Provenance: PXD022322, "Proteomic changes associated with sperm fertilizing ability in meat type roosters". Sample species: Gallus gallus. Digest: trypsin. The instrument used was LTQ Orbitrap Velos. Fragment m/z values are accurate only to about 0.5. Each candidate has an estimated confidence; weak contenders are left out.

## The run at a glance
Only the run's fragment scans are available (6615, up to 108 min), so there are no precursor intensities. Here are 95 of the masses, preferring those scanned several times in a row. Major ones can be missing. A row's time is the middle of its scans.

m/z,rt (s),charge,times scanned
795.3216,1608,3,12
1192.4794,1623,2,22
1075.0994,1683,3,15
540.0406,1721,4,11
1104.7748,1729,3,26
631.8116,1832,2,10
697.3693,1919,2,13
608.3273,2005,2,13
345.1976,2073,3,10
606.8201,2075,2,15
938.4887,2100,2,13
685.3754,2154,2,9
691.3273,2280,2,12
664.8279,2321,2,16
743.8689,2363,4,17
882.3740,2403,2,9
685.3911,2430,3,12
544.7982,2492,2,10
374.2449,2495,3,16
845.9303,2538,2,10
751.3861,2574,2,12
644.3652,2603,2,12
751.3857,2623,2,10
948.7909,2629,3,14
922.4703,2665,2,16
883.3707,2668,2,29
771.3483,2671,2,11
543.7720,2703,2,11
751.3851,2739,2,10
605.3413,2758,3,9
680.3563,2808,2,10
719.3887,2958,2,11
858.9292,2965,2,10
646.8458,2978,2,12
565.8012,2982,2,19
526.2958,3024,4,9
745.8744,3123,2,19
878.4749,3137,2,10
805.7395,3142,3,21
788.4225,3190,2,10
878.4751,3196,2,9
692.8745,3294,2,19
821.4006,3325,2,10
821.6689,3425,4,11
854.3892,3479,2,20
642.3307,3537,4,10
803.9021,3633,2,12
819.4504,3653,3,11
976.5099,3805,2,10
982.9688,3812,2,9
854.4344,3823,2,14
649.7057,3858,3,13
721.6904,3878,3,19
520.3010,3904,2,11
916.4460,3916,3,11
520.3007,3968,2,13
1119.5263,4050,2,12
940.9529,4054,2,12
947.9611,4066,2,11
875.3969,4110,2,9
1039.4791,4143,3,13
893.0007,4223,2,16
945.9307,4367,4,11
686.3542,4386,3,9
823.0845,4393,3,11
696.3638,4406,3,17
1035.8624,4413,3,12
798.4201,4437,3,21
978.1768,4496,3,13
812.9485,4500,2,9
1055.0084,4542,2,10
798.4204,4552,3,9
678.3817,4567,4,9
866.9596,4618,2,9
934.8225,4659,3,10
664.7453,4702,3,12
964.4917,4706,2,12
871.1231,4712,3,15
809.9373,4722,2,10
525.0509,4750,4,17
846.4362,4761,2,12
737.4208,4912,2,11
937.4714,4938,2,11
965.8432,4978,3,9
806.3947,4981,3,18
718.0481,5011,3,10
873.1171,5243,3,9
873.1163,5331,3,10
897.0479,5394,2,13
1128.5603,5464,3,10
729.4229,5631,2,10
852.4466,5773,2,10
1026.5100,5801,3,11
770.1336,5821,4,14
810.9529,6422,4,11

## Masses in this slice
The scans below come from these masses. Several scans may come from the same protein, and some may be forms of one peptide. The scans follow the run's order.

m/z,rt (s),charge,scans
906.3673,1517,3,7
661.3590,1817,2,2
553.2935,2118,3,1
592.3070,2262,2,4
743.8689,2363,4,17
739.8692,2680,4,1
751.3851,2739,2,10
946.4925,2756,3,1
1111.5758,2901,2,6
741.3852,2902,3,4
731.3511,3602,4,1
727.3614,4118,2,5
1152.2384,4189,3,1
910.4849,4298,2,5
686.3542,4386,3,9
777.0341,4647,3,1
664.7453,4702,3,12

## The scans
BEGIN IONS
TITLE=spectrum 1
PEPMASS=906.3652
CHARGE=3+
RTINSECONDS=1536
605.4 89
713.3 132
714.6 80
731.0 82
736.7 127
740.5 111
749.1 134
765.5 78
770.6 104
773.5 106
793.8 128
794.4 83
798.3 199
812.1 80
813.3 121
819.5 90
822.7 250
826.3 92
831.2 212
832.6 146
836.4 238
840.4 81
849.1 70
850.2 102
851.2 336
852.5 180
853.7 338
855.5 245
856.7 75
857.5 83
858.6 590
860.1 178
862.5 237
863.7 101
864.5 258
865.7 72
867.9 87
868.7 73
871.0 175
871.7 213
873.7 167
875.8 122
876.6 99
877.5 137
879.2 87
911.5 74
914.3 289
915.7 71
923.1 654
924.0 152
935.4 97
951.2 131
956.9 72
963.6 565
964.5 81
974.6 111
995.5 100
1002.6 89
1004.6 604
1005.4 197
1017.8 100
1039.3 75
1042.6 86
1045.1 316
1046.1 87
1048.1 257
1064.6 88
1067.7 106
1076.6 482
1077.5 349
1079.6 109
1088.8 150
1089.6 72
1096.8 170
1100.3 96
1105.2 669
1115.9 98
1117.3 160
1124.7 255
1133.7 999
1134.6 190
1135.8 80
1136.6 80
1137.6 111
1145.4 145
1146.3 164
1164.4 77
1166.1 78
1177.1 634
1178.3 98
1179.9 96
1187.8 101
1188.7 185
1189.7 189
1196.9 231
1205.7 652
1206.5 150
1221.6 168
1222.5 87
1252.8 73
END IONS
Proposed sequence: DGC[+57.0215]TEQESQPC[+57.0215]AFIGIGNSDQEM[+15.9949]Q
Probability: 0.50
Next best: none in contention
Marked peaks: no assignments

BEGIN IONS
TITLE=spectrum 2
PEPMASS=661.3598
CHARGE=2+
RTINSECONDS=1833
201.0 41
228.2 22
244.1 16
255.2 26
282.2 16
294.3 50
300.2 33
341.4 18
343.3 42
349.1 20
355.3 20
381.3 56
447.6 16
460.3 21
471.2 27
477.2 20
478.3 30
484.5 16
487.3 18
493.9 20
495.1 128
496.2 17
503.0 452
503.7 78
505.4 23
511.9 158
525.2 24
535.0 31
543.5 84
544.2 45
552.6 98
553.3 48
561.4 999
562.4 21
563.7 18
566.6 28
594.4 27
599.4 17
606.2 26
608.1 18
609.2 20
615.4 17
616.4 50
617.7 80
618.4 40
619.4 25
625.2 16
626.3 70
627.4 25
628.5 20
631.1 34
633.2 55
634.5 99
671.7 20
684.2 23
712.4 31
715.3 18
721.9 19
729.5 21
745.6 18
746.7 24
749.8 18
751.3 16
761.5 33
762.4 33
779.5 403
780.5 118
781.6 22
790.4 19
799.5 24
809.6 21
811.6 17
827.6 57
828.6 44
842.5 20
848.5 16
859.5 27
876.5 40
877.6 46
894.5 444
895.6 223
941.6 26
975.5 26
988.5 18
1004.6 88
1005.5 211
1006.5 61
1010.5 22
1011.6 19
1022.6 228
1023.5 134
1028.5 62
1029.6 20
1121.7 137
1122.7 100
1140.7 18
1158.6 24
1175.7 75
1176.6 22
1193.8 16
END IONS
Proposed sequence: SLVQDKGVNSFK
Probability: 0.99
Next best: none in contention
Marked peaks: 561.4 is y10++; 503.0 is y9-H2O++; 894.5 is y8; 779.5 is y7; 1022.6 is y9; 895.6 is y8 isotope; 1005.5 is y9-NH3; 511.9 is y9++; 1121.7 is y10; 1023.5 is y9 isotope; 780.5 is y7 isotope; 1122.7 is y10 isotope; 552.6 is y10-H2O++; 1004.6 is y9-H2O; 543.5 is b5; 1175.7 is b11; 1028.5 is b10; 1006.5 is y9-NH3 isotope; 827.6 is b8; 381.3 is y3; 294.3 is y2; 877.6 is y8-NH3; 876.5 is y8-H2O; 761.5 is y7-H2O; 300.2 is b3; 478.3 is y4-NH3; 594.4 is y5; 941.6 is b9; 525.2 is b5-H2O; 1158.6 is b11-NH3; 799.5 is a8; 1010.5 is b10-H2O; 1176.6 is b11 isotope; 809.6 is b8-H2O; 1029.6 is b10 isotope

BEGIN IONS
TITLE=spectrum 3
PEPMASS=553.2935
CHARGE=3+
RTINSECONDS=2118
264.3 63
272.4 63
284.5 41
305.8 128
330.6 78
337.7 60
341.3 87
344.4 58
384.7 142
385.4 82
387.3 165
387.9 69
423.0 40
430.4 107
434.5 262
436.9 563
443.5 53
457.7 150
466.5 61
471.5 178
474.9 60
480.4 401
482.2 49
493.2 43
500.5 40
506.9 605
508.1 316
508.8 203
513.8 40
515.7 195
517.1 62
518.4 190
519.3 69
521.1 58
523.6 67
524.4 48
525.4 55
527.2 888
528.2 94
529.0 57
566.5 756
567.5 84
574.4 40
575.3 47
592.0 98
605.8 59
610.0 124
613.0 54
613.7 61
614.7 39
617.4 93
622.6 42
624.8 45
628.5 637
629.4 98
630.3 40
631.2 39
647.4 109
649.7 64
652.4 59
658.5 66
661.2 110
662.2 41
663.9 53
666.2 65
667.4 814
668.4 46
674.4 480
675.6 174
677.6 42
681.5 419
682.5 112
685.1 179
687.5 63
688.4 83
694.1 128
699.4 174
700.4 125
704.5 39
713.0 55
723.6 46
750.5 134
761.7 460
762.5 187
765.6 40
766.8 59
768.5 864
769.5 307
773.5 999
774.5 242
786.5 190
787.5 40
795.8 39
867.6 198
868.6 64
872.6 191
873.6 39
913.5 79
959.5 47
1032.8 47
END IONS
Proposed sequence: REPYAGVVSATPSAPR
Probability: 0.99
Next best: none in contention
Marked peaks: 773.5 is b7; 527.2 is y5; 566.5 is b11++; 628.5 is y6; 506.9 is b10-H2O++; 436.9 is b8++; 674.4 is b6; 681.5 is y7-H2O; 480.4 is b9++; 434.5 is y9-H2O++; 774.5 is b7 isotope; 867.6 is y9-H2O; 515.7 is b10++; 872.6 is b8; 518.4 is a4; 786.5 is y8; 685.1 is b14-H2O++; 471.5 is b9-H2O++; 675.6 is b6 isotope; 699.4 is y7; 387.3 is b7++; 694.1 is b14++; 430.4 is y4; 629.4 is y6 isotope; 528.2 is y5 isotope; 617.4 is b5; 658.5 is b13++; 868.6 is y9-H2O isotope; 443.5 is y9++; 959.5 is b9; 787.5 is y8 isotope; 873.6 is b8 isotope

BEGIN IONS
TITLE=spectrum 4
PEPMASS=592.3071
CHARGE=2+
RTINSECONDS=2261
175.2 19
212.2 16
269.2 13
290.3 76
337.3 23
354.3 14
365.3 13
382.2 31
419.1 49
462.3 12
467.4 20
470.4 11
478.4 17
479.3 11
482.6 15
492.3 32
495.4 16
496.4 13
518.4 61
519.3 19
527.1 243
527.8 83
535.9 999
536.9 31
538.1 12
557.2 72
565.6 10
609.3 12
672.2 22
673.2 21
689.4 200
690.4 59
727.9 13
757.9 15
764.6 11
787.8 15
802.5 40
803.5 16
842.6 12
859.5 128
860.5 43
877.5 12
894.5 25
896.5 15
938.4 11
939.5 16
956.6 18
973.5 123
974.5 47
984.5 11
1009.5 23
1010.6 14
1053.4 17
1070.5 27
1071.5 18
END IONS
Proposed sequence: IPNGLNGVEDR
Probability: 0.99
Next best: none in contention
Marked peaks: 535.9 is y10++; 527.1 is y10-H2O++; 689.4 is y6; 859.5 is y8; 973.5 is y9; 290.3 is y2; 557.2 is y5-H2O; 518.4 is y4; 690.4 is y6 isotope; 974.5 is y9 isotope; 860.5 is y8 isotope; 802.5 is y7; 382.2 is b4; 1070.5 is y10; 894.5 is b9; 1009.5 is b10; 519.3 is y4 isotope; 1071.5 is y10 isotope; 803.5 is y7 isotope; 1010.6 is b10 isotope

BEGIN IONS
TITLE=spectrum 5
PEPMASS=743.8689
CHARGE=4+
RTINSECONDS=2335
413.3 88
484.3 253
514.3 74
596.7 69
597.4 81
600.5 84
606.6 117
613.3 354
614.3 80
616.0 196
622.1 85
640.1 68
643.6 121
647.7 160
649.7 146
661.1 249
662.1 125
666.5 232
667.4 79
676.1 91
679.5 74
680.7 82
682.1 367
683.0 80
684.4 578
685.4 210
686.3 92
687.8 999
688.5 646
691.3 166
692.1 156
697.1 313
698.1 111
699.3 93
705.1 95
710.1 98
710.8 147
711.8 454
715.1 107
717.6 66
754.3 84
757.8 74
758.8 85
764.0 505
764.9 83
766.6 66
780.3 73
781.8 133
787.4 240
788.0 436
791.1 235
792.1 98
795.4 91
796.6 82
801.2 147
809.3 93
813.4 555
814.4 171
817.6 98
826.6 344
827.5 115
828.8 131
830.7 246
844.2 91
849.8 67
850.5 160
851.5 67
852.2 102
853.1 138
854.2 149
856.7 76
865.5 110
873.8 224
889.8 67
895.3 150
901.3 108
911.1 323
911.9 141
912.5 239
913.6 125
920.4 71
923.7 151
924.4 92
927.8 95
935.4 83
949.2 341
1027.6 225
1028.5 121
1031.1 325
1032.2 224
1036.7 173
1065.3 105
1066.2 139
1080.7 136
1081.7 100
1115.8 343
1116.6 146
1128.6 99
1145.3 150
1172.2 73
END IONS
Proposed sequence: KLLAM[+15.9949]GITGPEGHALSHSEDVEAEATHR
Probability: 0.99
Next best: none in contention
Marked peaks: 687.8 is b20+++ or b14-H2O++; 684.4 is y6; 813.4 is y7; 764.0 is b22+++; 613.3 is y5; 826.6 is y15++; 1115.8 is y21++; 949.2 is y27+++; 1031.1 is b20++; 911.1 is y26+++; 697.1 is b14++; 484.3 is y4; 912.5 is y8; 791.1 is y14++; 1027.6 is y9; 685.4 is y6 isotope; 1036.7 is y19++; 814.4 is y7 isotope; 923.7 is y17++; 1145.3 is b22++; 1080.7 is b21++; 913.6 is y8 isotope; 1028.5 is y9 isotope; 865.5 is b17++; 413.3 is y3; 614.3 is y5 isotope; 514.3 is y9++; 849.8 is y24+++

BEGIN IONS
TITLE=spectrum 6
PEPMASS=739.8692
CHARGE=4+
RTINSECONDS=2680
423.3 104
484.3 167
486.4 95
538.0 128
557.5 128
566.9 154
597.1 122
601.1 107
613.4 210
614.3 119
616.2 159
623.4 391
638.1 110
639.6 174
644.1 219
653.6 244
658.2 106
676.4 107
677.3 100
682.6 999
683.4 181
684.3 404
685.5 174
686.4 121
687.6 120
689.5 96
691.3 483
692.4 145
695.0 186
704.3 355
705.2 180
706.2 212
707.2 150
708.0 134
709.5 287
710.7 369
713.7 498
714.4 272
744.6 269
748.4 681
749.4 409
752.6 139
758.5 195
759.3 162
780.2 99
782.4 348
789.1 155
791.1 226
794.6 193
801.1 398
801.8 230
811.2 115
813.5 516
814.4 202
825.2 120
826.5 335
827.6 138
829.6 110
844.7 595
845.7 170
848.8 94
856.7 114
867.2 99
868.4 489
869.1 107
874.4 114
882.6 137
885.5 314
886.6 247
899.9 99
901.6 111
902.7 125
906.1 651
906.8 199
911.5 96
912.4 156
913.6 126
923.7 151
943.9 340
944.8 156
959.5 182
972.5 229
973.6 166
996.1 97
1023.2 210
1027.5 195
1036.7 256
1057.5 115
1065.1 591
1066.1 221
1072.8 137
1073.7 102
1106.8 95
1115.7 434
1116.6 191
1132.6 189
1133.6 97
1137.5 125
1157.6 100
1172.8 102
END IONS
Against scan 5, the neutral mass is about 16.00 Da lighter. Recurring here: scan 5's y6, y7, y8, y9, y15++, y17++, y19++ and y21++. Shifted by that mass, divided by the ion's charge: that scan's b20++ to 1023.2, b21++ to 1072.8, y24+++ to 844.7, y26+++ to 906.1.
Proposed sequence: KLLAMGITGPEGHALSHSEDVEAEATHR
Probability: 0.99
Next best: none in contention
Marked peaks: 682.6 is b20+++; 906.1 is y26+++; 844.7 is y24+++; 1065.1 is y20++; 813.5 is y7; 868.4 is y25+++; 1115.7 is y21++; 684.3 is y6; 801.1 is y23+++; 710.7 is y20+++; 826.5 is y15++; 885.5 is b9; 1036.7 is y19++; 613.4 is y5; 1023.2 is b20++; 814.4 is y7 isotope; 1027.5 is y9; 484.3 is y4; 912.4 is y8; 789.1 is b16++; 923.7 is y17++; 1072.8 is b21++; 1172.8 is b23++

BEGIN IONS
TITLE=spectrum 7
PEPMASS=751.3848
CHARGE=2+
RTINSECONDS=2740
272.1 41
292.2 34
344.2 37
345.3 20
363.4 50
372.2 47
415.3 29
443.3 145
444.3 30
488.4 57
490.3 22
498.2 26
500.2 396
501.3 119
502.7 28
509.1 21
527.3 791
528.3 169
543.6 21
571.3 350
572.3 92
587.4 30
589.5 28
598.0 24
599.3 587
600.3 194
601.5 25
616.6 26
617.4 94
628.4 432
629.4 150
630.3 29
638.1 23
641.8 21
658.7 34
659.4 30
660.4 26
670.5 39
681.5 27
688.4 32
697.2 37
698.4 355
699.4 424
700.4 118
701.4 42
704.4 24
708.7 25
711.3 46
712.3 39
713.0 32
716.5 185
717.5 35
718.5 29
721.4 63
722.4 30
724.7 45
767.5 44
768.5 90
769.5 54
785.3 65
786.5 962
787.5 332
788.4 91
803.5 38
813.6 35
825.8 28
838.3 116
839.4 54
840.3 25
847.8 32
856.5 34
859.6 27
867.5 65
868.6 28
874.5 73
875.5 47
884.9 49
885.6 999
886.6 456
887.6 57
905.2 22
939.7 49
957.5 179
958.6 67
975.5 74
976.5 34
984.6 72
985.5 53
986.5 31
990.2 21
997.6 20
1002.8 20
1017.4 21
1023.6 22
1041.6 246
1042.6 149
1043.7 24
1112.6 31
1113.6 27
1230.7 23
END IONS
Against scan 3, this peptide measures about 156.10 Da lighter. The peaks in common include that scan's y5, y6, y7 and y8. Shifted by that mass: scan 3's b7 to 617.4 (b6 here), b8 to 716.5 (b7 here), b9 to 803.5 (b8 here).
Proposed sequence: EPYAGVVSATPSAPR
Probability: 0.99
Next best: none in contention
Marked peaks: 885.6 is y9; 786.5 is y8; 527.3 is y5; 599.3 is b6-H2O; 886.6 is y9 isotope; 628.4 is y6; 699.4 is y7; 500.2 is b5-H2O; 698.4 is b7-H2O; 787.5 is y8 isotope; 1041.6 is y11; 600.3 is b6-H2O isotope; 716.5 is b7; 957.5 is b10-H2O; 528.3 is y5 isotope; 629.4 is y6 isotope; 1042.6 is y11 isotope; 443.3 is b4-H2O; 501.3 is b5-H2O isotope; 700.4 is y7 isotope; 617.4 is b6; 768.5 is y8-H2O; 975.5 is b10; 874.5 is b9; 984.6 is y10; 958.6 is b10-H2O isotope; 867.5 is y9-H2O; 985.5 is y10 isotope; 875.5 is b9 isotope; 372.2 is b3-H2O; 803.5 is b8; 717.5 is b7 isotope; 976.5 is b10 isotope; 856.5 is b9-H2O; 1112.6 is y12; 1113.6 is y12 isotope; 681.5 is y7-H2O; 1230.7 is b13; 490.3 is a5

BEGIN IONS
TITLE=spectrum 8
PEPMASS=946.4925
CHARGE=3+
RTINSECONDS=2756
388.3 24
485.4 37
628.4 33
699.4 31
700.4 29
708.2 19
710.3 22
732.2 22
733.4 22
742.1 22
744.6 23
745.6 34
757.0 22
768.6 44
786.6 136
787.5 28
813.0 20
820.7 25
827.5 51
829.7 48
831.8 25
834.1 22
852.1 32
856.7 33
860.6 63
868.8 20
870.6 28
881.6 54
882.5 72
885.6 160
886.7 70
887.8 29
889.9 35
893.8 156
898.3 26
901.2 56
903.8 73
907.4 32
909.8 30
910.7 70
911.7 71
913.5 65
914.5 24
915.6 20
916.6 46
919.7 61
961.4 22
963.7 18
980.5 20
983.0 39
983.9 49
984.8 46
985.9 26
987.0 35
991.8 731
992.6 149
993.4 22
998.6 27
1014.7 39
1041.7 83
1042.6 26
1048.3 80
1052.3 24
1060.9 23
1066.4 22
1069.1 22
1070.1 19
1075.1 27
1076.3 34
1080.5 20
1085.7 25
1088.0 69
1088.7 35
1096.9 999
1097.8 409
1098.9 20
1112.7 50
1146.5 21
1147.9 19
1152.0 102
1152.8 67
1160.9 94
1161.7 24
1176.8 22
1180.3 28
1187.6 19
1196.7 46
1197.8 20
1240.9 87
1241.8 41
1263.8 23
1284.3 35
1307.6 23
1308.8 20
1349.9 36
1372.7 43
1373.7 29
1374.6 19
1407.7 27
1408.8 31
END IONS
Relative to scan 7, this peptide measures about 1335.70 Da heavier. Recurring here: that scan's y8, y9, y11 and y12.
Proposed sequence: EEVC[+57.0215]QPIPVKREPYAGVVSATPSAPR
Probability: 0.99
Next best: none in contention
Marked peaks: 1096.9 is y21++; 991.8 is y19++; 885.6 is y9; 893.8 is y17++; 786.6 is y8; 1152.0 is y22-H2O++ or y22-NH3++; 1160.9 is y22++; 1240.9 is y23++; 1041.7 is y11; 886.7 is y9 isotope; 1112.7 is y12; 1372.7 is y14; 1373.7 is y14 isotope; 787.5 is y8 isotope; 1042.6 is y11 isotope

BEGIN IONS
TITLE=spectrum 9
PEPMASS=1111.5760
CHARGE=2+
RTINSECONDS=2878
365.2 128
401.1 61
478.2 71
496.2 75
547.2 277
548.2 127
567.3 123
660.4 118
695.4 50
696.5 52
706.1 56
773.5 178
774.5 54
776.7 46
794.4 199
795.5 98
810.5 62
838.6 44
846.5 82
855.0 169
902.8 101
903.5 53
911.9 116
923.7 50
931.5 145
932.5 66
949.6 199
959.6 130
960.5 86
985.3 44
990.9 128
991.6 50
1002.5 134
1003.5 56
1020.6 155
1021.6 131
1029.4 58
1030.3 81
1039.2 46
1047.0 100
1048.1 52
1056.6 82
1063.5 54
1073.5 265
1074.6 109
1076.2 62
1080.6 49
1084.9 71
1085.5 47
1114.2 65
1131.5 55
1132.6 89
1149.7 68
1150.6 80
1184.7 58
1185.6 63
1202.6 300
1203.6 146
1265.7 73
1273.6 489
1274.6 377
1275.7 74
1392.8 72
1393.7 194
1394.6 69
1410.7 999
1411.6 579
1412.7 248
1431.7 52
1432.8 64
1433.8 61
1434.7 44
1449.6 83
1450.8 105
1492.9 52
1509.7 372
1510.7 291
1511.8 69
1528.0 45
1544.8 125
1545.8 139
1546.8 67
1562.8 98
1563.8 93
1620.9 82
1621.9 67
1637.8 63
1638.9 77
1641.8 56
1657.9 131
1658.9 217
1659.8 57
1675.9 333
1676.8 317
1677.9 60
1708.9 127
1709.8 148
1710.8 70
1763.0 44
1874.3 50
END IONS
Proposed sequence: ELGTIAQVHAENGELISQNAK
Probability: 0.99
Next best: none in contention
Marked peaks: 1410.7 is y13; 1411.6 is y13 isotope; 1273.6 is y12; 1274.6 is y12 isotope; 1509.7 is y14; 1675.9 is b16; 1676.8 is b16 isotope; 1202.6 is y11; 1510.7 is y14 isotope; 547.2 is y5; 1073.5 is y10; 1658.9 is b16-NH3; 794.4 is b8-H2O; 949.6 is b9; 1393.7 is y13-NH3; 773.5 is y7; 855.0 is y16++; 1020.6 is b10; 1709.8 is y16 isotope; 1203.6 is y11 isotope; 931.5 is b9-H2O; 1545.8 is b15-NH3; 1002.5 is b10-H2O; 959.6 is y9; 1708.9 is y16; 548.2 is y5 isotope; 1544.8 is b15-H2O; 567.3 is b6-H2O; 660.4 is y6; 911.9 is y17++; 1074.6 is y10 isotope; 1047.0 is y20++; 795.5 is b8-H2O isotope; 1562.8 is b15; 1563.8 is b15 isotope; 1132.6 is b11-NH3; 960.5 is y9 isotope; 1449.6 is b14; 1056.6 is y10-NH3; 1620.9 is y15-NH3; 1638.9 is y15 isotope; 496.2 is b5-H2O; 1392.8 is y13-H2O; 1394.6 is y13-NH3 isotope; 1149.7 is b11; 1546.8 is b15-NH3 isotope; 1621.9 is y15-NH3 isotope; 1432.8 is b14-NH3; 1637.8 is y15; 1185.6 is y11-NH3; 1433.8 is b14-NH3 isotope; 401.1 is b4; 1659.8 is b16-NH3 isotope; 1131.5 is b11-H2O; 774.5 is y7 isotope; 1431.7 is b14-H2O; 695.4 is b7-H2O; 1763.0 is b17

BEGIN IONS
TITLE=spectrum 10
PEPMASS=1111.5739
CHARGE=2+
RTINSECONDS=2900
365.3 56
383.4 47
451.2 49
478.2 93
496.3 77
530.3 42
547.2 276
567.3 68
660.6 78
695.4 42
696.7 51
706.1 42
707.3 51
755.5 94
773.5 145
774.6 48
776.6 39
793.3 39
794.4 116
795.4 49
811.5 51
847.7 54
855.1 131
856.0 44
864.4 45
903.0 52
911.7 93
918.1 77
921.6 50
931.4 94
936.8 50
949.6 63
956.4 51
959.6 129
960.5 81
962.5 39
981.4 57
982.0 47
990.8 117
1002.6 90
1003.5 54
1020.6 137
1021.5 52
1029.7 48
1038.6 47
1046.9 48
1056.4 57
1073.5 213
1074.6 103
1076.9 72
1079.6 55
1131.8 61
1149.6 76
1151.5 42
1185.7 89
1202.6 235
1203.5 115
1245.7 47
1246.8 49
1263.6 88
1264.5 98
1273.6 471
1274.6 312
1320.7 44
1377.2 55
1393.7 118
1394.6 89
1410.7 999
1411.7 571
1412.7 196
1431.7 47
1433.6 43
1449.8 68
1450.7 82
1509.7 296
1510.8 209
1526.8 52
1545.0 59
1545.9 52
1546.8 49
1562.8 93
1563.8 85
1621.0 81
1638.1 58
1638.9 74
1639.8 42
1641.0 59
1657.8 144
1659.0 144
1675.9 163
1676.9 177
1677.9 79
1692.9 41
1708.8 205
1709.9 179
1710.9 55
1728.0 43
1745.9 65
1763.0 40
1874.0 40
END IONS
Same precursor as scan 9 and at about the same time. Recurring here: that scan's y10, y11, y12, y13, y14, y16, y16++ and y17++.
Proposed sequence: ELGTIAQVHAENGELISQNAK
Probability: 0.99
Next best: none in contention
Marked peaks: 1410.7 is y13; 1411.7 is y13 isotope; 1273.6 is y12; 1274.6 is y12 isotope; 1509.7 is y14; 547.2 is y5; 1202.6 is y11; 1073.5 is y10; 1510.8 is y14 isotope; 1708.8 is y16; 1709.9 is y16 isotope; 1676.9 is b16 isotope; 1675.9 is b16; 773.5 is y7; 1657.8 is b16-H2O; 1659.0 is b16-H2O isotope; 1020.6 is b10; 855.1 is y16++; 959.6 is y9; 1393.7 is y13-NH3; 990.8 is y19++; 794.4 is b8-H2O; 1203.5 is y11 isotope; 1074.6 is y10 isotope; 931.4 is b9-H2O; 755.5 is y14++ or y7-H2O; 1562.8 is b15; 911.7 is y17++; 1002.6 is b10-H2O; 1394.6 is y13-NH3 isotope; 1263.6 is b12; 1563.8 is b15 isotope; 960.5 is y9 isotope; 496.3 is b5-H2O; 1149.6 is b11; 567.3 is b6-H2O; 1449.8 is b14; 1745.9 is b17-NH3; 949.6 is b9; 1056.4 is y10-NH3; 1021.5 is b10 isotope; 921.6 is a9; 774.6 is y7 isotope; 1431.7 is b14-H2O; 1245.7 is b12-H2O; 1320.7 is b13; 695.4 is b7-H2O; 530.3 is y5-NH3; 1763.0 is b17; 1874.0 is b18-NH3

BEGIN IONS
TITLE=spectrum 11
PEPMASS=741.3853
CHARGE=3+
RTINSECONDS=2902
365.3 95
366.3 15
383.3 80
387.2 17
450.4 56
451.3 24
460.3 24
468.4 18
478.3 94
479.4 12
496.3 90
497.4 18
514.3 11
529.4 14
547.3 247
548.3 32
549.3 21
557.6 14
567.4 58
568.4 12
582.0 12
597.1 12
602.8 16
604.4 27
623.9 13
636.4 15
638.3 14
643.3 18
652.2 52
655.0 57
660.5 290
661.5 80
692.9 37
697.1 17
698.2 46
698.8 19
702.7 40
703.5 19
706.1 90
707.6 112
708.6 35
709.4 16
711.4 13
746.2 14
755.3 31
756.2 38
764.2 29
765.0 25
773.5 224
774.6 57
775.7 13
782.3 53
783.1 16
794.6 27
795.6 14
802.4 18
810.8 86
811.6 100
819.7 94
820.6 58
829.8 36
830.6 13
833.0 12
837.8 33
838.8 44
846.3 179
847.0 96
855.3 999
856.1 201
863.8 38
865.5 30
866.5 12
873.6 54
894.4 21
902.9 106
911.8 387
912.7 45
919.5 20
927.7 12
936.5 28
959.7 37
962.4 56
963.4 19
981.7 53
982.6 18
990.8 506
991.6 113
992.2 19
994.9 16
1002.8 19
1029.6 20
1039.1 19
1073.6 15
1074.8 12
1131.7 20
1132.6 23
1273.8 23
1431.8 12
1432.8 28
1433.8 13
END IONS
The same neutral mass as scan 10, at another charge and at about the same time. Shared peaks include scan 10's y5, y7, y9, y12, y16++, y17++ and y19++.
Proposed sequence: ELGTIAQVHAENGELISQNAK
Probability: 0.99
Next best: none in contention
Marked peaks: 855.3 is y16++; 990.8 is y19++; 911.8 is y17++; 660.5 is y6; 547.3 is y5; 773.5 is y7; 846.3 is y16-H2O++ or y16-NH3++; 819.7 is y15++; 496.3 is b5-H2O; 706.1 is y13++; 810.8 is y15-H2O++ or y15-NH3++; 661.5 is y6 isotope; 383.3 is b4-H2O; 567.4 is b6-H2O; 774.6 is y7 isotope; 962.4 is y18++; 838.8 is b16++; 959.7 is y9; 548.3 is y5 isotope; 1432.8 is b14-NH3; 794.6 is b8-H2O; 460.3 is y4; 1273.8 is y12; 1132.6 is b11-NH3; 497.4 is b5-H2O isotope; 795.6 is b8-H2O isotope; 1433.8 is b14-NH3 isotope; 568.4 is b6-H2O isotope

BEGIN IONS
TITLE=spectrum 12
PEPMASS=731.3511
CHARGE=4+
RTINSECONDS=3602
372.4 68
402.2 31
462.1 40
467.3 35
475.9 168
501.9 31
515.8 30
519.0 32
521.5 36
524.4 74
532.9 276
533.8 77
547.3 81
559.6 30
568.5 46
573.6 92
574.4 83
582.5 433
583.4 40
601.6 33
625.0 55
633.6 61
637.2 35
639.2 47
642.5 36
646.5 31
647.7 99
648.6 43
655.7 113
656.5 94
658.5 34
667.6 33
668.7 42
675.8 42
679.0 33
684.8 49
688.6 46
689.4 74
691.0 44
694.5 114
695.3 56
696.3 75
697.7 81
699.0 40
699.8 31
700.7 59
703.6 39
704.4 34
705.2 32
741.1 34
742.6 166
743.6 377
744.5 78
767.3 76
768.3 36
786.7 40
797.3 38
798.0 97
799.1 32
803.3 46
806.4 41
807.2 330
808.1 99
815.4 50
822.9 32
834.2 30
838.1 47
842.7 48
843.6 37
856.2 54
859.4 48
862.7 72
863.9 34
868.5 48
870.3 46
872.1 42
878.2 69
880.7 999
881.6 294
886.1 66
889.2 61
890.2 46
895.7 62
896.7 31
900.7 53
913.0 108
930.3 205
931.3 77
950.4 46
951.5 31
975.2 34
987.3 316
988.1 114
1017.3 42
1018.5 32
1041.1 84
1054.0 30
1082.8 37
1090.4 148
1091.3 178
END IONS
Proposed sequence: THHQANNFNVFEGMVC[+57.0215]HGVPVATISR
Probability: 0.99
Next best: none in contention
Marked peaks: 880.7 is y16++; 582.5 is b10++; 743.6 is y7; 807.2 is y15++ or y22+++; 987.3 is y18++; 532.9 is b9++; 930.3 is y17++; 475.9 is b8++; 742.6 is y14++; 1090.4 is b19++; 694.5 is b18+++; 655.7 is b11++; 798.0 is y15-H2O++; 1041.1 is b18++; 547.3 is y5; 744.5 is y7 isotope; 689.4 is b6; 803.3 is b7; 950.4 is b8; 951.5 is b8 isotope

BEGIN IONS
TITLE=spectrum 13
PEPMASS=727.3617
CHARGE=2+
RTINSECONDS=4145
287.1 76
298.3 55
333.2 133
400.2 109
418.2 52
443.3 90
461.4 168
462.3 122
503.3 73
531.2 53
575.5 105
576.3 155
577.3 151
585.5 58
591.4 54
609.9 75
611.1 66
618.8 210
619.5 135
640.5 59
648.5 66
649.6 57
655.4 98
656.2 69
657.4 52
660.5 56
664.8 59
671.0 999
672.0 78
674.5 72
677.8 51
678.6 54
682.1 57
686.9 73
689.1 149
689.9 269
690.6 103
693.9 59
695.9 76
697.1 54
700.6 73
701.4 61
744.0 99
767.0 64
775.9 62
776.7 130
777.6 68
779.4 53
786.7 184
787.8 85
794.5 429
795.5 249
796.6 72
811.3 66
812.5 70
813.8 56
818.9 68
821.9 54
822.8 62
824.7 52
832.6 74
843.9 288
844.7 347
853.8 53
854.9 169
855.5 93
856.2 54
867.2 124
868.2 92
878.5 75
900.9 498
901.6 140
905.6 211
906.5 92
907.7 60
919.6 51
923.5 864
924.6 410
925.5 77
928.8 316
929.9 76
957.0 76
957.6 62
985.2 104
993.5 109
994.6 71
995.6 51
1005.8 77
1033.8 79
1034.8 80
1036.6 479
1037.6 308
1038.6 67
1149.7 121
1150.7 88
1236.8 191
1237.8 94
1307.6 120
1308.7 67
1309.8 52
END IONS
Proposed sequence: GC[+57.0215]SLIEAFDKWK
Probability: 0.99
Next best: none in contention
Marked peaks: 923.5 is y7; 1036.6 is y8; 794.5 is y6; 924.6 is y7 isotope; 1037.6 is y8 isotope; 795.5 is y6 isotope; 905.6 is y7-H2O; 1236.8 is y10; 461.4 is y3; 576.3 is y4; 333.2 is y2; 1149.7 is y9; 1307.6 is b11; 400.2 is b4-H2O; 993.5 is b9; 575.5 is y9++; 1237.8 is y10 isotope; 443.3 is y3-H2O; 1150.7 is y9 isotope; 287.1 is b3-H2O; 878.5 is b8; 503.3 is a5; 994.6 is b9 isotope; 1308.7 is b11 isotope; 660.5 is b6; 418.2 is b4

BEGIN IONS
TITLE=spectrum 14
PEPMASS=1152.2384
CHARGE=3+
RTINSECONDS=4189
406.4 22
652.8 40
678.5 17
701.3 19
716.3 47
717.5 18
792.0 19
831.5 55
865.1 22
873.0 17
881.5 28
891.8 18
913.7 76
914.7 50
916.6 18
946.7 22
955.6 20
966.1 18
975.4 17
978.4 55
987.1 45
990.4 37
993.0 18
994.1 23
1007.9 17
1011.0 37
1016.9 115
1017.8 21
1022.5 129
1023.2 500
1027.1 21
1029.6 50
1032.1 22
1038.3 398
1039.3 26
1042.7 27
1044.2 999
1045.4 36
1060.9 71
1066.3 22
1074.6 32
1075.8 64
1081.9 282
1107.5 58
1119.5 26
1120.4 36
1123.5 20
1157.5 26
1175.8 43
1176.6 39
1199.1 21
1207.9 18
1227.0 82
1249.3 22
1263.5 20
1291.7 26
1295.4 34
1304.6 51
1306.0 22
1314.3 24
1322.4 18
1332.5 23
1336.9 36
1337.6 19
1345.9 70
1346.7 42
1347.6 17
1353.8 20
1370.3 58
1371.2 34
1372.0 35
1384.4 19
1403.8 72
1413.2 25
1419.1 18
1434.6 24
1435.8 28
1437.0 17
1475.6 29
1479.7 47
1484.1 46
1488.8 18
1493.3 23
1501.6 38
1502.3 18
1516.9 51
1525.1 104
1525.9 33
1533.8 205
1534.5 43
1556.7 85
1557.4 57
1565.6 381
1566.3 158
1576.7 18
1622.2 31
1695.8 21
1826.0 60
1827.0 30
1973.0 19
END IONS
Proposed sequence: LVIPGGIDTHTHLQFPFM[+15.9949]GTTTKDDFYTGTK
Probability: 0.99
Next best: none in contention
Marked peaks: 1044.2 is y28+++; 1038.3 is y28-H2O+++ or y28-NH3+++; 1565.6 is y28++; 1081.9 is y29+++ or b20-NH3++; 1525.1 is b27++; 1556.7 is y28-NH3++ or y28-H2O++; 1227.0 is y21++; 1345.9 is y23++; 1826.0 is y16; 1370.3 is b25++; 1107.5 is y19++; 831.5 is y7; 716.3 is y6; 1011.0 is b18++; 1295.4 is y22++; 1074.6 is y9; 1827.0 is y16 isotope; 1157.5 is y10-H2O; 1434.6 is y13; 865.1 is y15++; 1973.0 is y17; 717.5 is y6 isotope

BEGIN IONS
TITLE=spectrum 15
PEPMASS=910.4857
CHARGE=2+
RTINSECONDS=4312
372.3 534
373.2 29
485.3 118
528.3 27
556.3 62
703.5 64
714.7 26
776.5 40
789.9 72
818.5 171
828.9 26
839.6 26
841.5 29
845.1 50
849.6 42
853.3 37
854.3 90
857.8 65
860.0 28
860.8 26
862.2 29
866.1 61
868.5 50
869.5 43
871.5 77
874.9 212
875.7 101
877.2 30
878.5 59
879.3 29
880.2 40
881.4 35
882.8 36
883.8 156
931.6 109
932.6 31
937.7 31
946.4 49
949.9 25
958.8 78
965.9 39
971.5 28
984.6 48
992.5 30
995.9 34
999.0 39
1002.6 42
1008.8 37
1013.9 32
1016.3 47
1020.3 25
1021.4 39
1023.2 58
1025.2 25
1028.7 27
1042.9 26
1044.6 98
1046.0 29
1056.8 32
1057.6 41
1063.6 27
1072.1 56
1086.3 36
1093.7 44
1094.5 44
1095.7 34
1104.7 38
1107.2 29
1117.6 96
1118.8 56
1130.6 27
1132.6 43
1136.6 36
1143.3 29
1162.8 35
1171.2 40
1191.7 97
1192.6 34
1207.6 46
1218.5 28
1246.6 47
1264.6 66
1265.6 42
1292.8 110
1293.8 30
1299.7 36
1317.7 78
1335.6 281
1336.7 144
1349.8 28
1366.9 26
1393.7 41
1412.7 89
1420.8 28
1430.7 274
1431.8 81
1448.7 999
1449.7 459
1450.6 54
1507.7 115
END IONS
Proposed sequence: AAVAGGTTM[+15.9949]IIDFAIPQK
Probability: 0.99
Next best: none in contention
Marked peaks: 1448.7 is b15; 372.3 is y3; 1449.7 is b15 isotope; 1335.6 is b14; 1430.7 is b15-H2O; 874.9 is y17++; 818.5 is y7; 1336.7 is b14 isotope; 485.3 is y4; 1507.7 is y14; 1292.8 is y11; 931.6 is y8; 1044.6 is y9; 1191.7 is y10; 1117.6 is b12; 1431.8 is b15-H2O isotope; 1317.7 is b14-H2O; 871.5 is b10-H2O; 1264.6 is b13; 703.5 is y6; 556.3 is y5; 1118.8 is b12 isotope; 984.6 is b11-H2O; 1246.6 is b13-H2O; 1002.6 is b11; 1265.6 is b13 isotope; 1393.7 is y12; 776.5 is b9; 1192.6 is y10 isotope; 932.6 is y8 isotope; 1293.8 is y11 isotope; 373.2 is y3 isotope; 528.3 is b7

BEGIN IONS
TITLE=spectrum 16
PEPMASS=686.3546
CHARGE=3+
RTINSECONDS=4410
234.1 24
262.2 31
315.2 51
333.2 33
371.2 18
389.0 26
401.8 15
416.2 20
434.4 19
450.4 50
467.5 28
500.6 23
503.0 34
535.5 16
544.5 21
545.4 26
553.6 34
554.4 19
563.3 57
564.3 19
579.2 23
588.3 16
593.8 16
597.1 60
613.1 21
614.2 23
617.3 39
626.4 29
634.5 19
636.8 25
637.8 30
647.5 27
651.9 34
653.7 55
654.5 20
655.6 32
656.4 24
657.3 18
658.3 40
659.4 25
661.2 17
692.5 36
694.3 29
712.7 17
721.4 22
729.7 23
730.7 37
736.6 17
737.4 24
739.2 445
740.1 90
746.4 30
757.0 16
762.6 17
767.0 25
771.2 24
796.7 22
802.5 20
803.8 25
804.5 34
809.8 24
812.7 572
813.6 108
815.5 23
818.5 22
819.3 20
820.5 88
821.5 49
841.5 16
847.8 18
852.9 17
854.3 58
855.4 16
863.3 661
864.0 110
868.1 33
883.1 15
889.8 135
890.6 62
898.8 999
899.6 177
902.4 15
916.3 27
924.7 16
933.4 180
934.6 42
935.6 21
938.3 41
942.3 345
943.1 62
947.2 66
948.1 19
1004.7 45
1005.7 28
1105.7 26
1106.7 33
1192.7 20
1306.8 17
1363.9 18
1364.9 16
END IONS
Proposed sequence: TC[+57.0215]IGVTTVLSM[+15.9949]TTLMIGSR
Probability: 0.35
Next best: none in contention
Marked peaks: 898.8 is y17++ or b17++; 739.2 is b14-H2O++; 942.3 is b18++; 933.4 is b18-H2O++ or b18-NH3++; 889.8 is b17-H2O++ or y17-H2O++; 563.3 is y5; 545.4 is y5-H2O; 234.1 is a2; 564.3 is y5 isotope

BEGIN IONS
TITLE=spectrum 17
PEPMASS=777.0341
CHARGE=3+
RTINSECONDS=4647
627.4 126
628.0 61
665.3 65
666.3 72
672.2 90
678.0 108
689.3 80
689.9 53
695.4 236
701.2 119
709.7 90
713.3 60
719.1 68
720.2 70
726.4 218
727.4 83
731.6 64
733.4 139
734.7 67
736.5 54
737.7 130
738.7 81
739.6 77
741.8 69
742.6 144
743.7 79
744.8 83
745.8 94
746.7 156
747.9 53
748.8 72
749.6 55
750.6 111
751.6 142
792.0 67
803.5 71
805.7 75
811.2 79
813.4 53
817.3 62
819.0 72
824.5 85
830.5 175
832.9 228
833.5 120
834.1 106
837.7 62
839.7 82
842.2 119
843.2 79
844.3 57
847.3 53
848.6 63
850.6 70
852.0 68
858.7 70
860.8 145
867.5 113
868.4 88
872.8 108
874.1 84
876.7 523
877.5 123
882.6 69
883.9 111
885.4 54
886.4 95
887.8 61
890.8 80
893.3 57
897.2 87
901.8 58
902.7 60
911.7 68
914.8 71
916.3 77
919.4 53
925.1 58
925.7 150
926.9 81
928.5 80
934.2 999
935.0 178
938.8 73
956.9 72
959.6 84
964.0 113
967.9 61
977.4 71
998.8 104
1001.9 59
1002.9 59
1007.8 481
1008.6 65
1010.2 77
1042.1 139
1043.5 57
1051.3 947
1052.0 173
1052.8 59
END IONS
Proposed sequence: DLSFDSYM[+15.9949]TPTTDLPLGHFR
Probability: 0.99
Next best: none in contention
Marked peaks: 934.2 is y16++; 1051.3 is y18++; 876.7 is y15++; 1007.8 is y17++; 832.9 is y14++; 726.4 is y6; 751.6 is y13++; 627.4 is y11++; 678.0 is y12++; 745.8 is b13++; 727.4 is y6 isotope; 665.3 is b6

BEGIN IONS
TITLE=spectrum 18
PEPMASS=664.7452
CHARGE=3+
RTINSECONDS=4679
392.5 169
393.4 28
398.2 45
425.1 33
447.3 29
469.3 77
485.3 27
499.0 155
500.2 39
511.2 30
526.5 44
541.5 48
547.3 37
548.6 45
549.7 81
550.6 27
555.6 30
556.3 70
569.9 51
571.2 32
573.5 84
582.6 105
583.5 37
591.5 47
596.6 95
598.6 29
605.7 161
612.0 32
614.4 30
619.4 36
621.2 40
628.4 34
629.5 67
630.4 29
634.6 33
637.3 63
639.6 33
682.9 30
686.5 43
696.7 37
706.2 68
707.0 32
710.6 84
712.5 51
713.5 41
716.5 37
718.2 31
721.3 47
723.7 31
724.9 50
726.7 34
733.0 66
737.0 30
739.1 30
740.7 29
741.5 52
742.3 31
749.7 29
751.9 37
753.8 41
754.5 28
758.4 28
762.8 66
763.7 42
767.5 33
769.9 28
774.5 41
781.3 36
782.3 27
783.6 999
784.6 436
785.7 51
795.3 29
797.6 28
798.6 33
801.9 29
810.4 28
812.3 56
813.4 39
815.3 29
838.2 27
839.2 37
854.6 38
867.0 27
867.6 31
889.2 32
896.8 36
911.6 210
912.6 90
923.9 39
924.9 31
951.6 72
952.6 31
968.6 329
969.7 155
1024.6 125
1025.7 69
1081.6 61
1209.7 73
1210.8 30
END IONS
Proposed sequence: AQLLLGRHLHALPLRQR
Probability: 0.35
Next best: none in contention
Marked peaks: 783.6 is y13++; 605.7 is b11++

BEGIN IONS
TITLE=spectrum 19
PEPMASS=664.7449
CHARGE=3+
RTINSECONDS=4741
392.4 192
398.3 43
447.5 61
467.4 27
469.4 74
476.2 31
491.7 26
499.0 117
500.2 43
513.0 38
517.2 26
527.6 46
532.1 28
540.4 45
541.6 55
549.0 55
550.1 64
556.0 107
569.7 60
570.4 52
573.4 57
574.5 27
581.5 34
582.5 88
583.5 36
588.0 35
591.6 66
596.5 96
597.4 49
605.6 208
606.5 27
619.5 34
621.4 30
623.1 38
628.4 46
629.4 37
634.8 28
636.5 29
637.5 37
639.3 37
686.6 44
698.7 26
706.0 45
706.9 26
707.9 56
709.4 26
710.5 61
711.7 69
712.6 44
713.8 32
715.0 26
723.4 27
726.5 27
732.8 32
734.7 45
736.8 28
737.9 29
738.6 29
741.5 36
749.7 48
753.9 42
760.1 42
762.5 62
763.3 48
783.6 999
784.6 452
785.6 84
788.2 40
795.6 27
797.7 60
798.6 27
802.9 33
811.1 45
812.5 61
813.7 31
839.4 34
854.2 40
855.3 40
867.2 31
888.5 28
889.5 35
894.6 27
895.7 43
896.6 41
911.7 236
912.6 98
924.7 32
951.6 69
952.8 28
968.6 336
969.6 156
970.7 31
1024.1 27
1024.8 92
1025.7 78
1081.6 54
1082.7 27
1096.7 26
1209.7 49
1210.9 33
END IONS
Proposed sequence: AQLLLGRHLHALPLRQR
Probability: 0.50
Next best: none in contention
Marked peaks: 783.6 is y13++; 596.5 is b6; 597.4 is b6 isotope; 889.5 is b8

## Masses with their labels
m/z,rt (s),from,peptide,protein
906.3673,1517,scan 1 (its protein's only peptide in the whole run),DGC[+57.0215]TEQESQPC[+57.0215]AFIGIGNSDQEM[+15.9949]Q (uncertain),"RBPJ, if the peptide is right (rests on one peptide)"
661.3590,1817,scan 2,SLVQDKGVNSFK,DPYS
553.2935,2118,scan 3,REPYAGVVSATPSAPR,DPYS
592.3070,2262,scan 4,IPNGLNGVEDR,DPYS
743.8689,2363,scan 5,KLLAM[+15.9949]GITGPEGHALSHSEDVEAEATHR,DPYS
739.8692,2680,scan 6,KLLAMGITGPEGHALSHSEDVEAEATHR,DPYS
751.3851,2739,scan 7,EPYAGVVSATPSAPR,DPYS
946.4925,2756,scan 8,EEVC[+57.0215]QPIPVKREPYAGVVSATPSAPR,DPYS
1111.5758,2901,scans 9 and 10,ELGTIAQVHAENGELISQNAK,DPYS
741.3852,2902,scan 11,ELGTIAQVHAENGELISQNAK,DPYS
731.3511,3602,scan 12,THHQANNFNVFEGMVC[+57.0215]HGVPVATISR,DPYS
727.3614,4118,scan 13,GC[+57.0215]SLIEAFDKWK,DPYS
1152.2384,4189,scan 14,LVIPGGIDTHTHLQFPFM[+15.9949]GTTTKDDFYTGTK,DPYS
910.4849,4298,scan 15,AAVAGGTTM[+15.9949]IIDFAIPQK,DPYS
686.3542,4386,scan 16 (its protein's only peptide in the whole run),TC[+57.0215]IGVTTVLSM[+15.9949]TTLMIGSR (only a guess),"GABRP, if the peptide is right (rests on one peptide)"
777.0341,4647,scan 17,DLSFDSYM[+15.9949]TPTTDLPLGHFR,MT-CO2
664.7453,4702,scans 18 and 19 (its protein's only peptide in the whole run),AQLLLGRHLHALPLRQR (uncertain),"Uncharacterized protein (A0A8V0Z6N9), if the peptide is right (rests on one peptide)"

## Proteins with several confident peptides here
- Scans 2, 3, 4, 5, 6, 7, 8, 9, 10, 11, 12, 13, 14 and 15: 11 peptides of Dihydropyrimidinase (DPYS, A0A8V0YK52). These scans cover residues 103-163, 193-204, 229-277, 390-400, 463-488 and 525-550 of its 550 residues.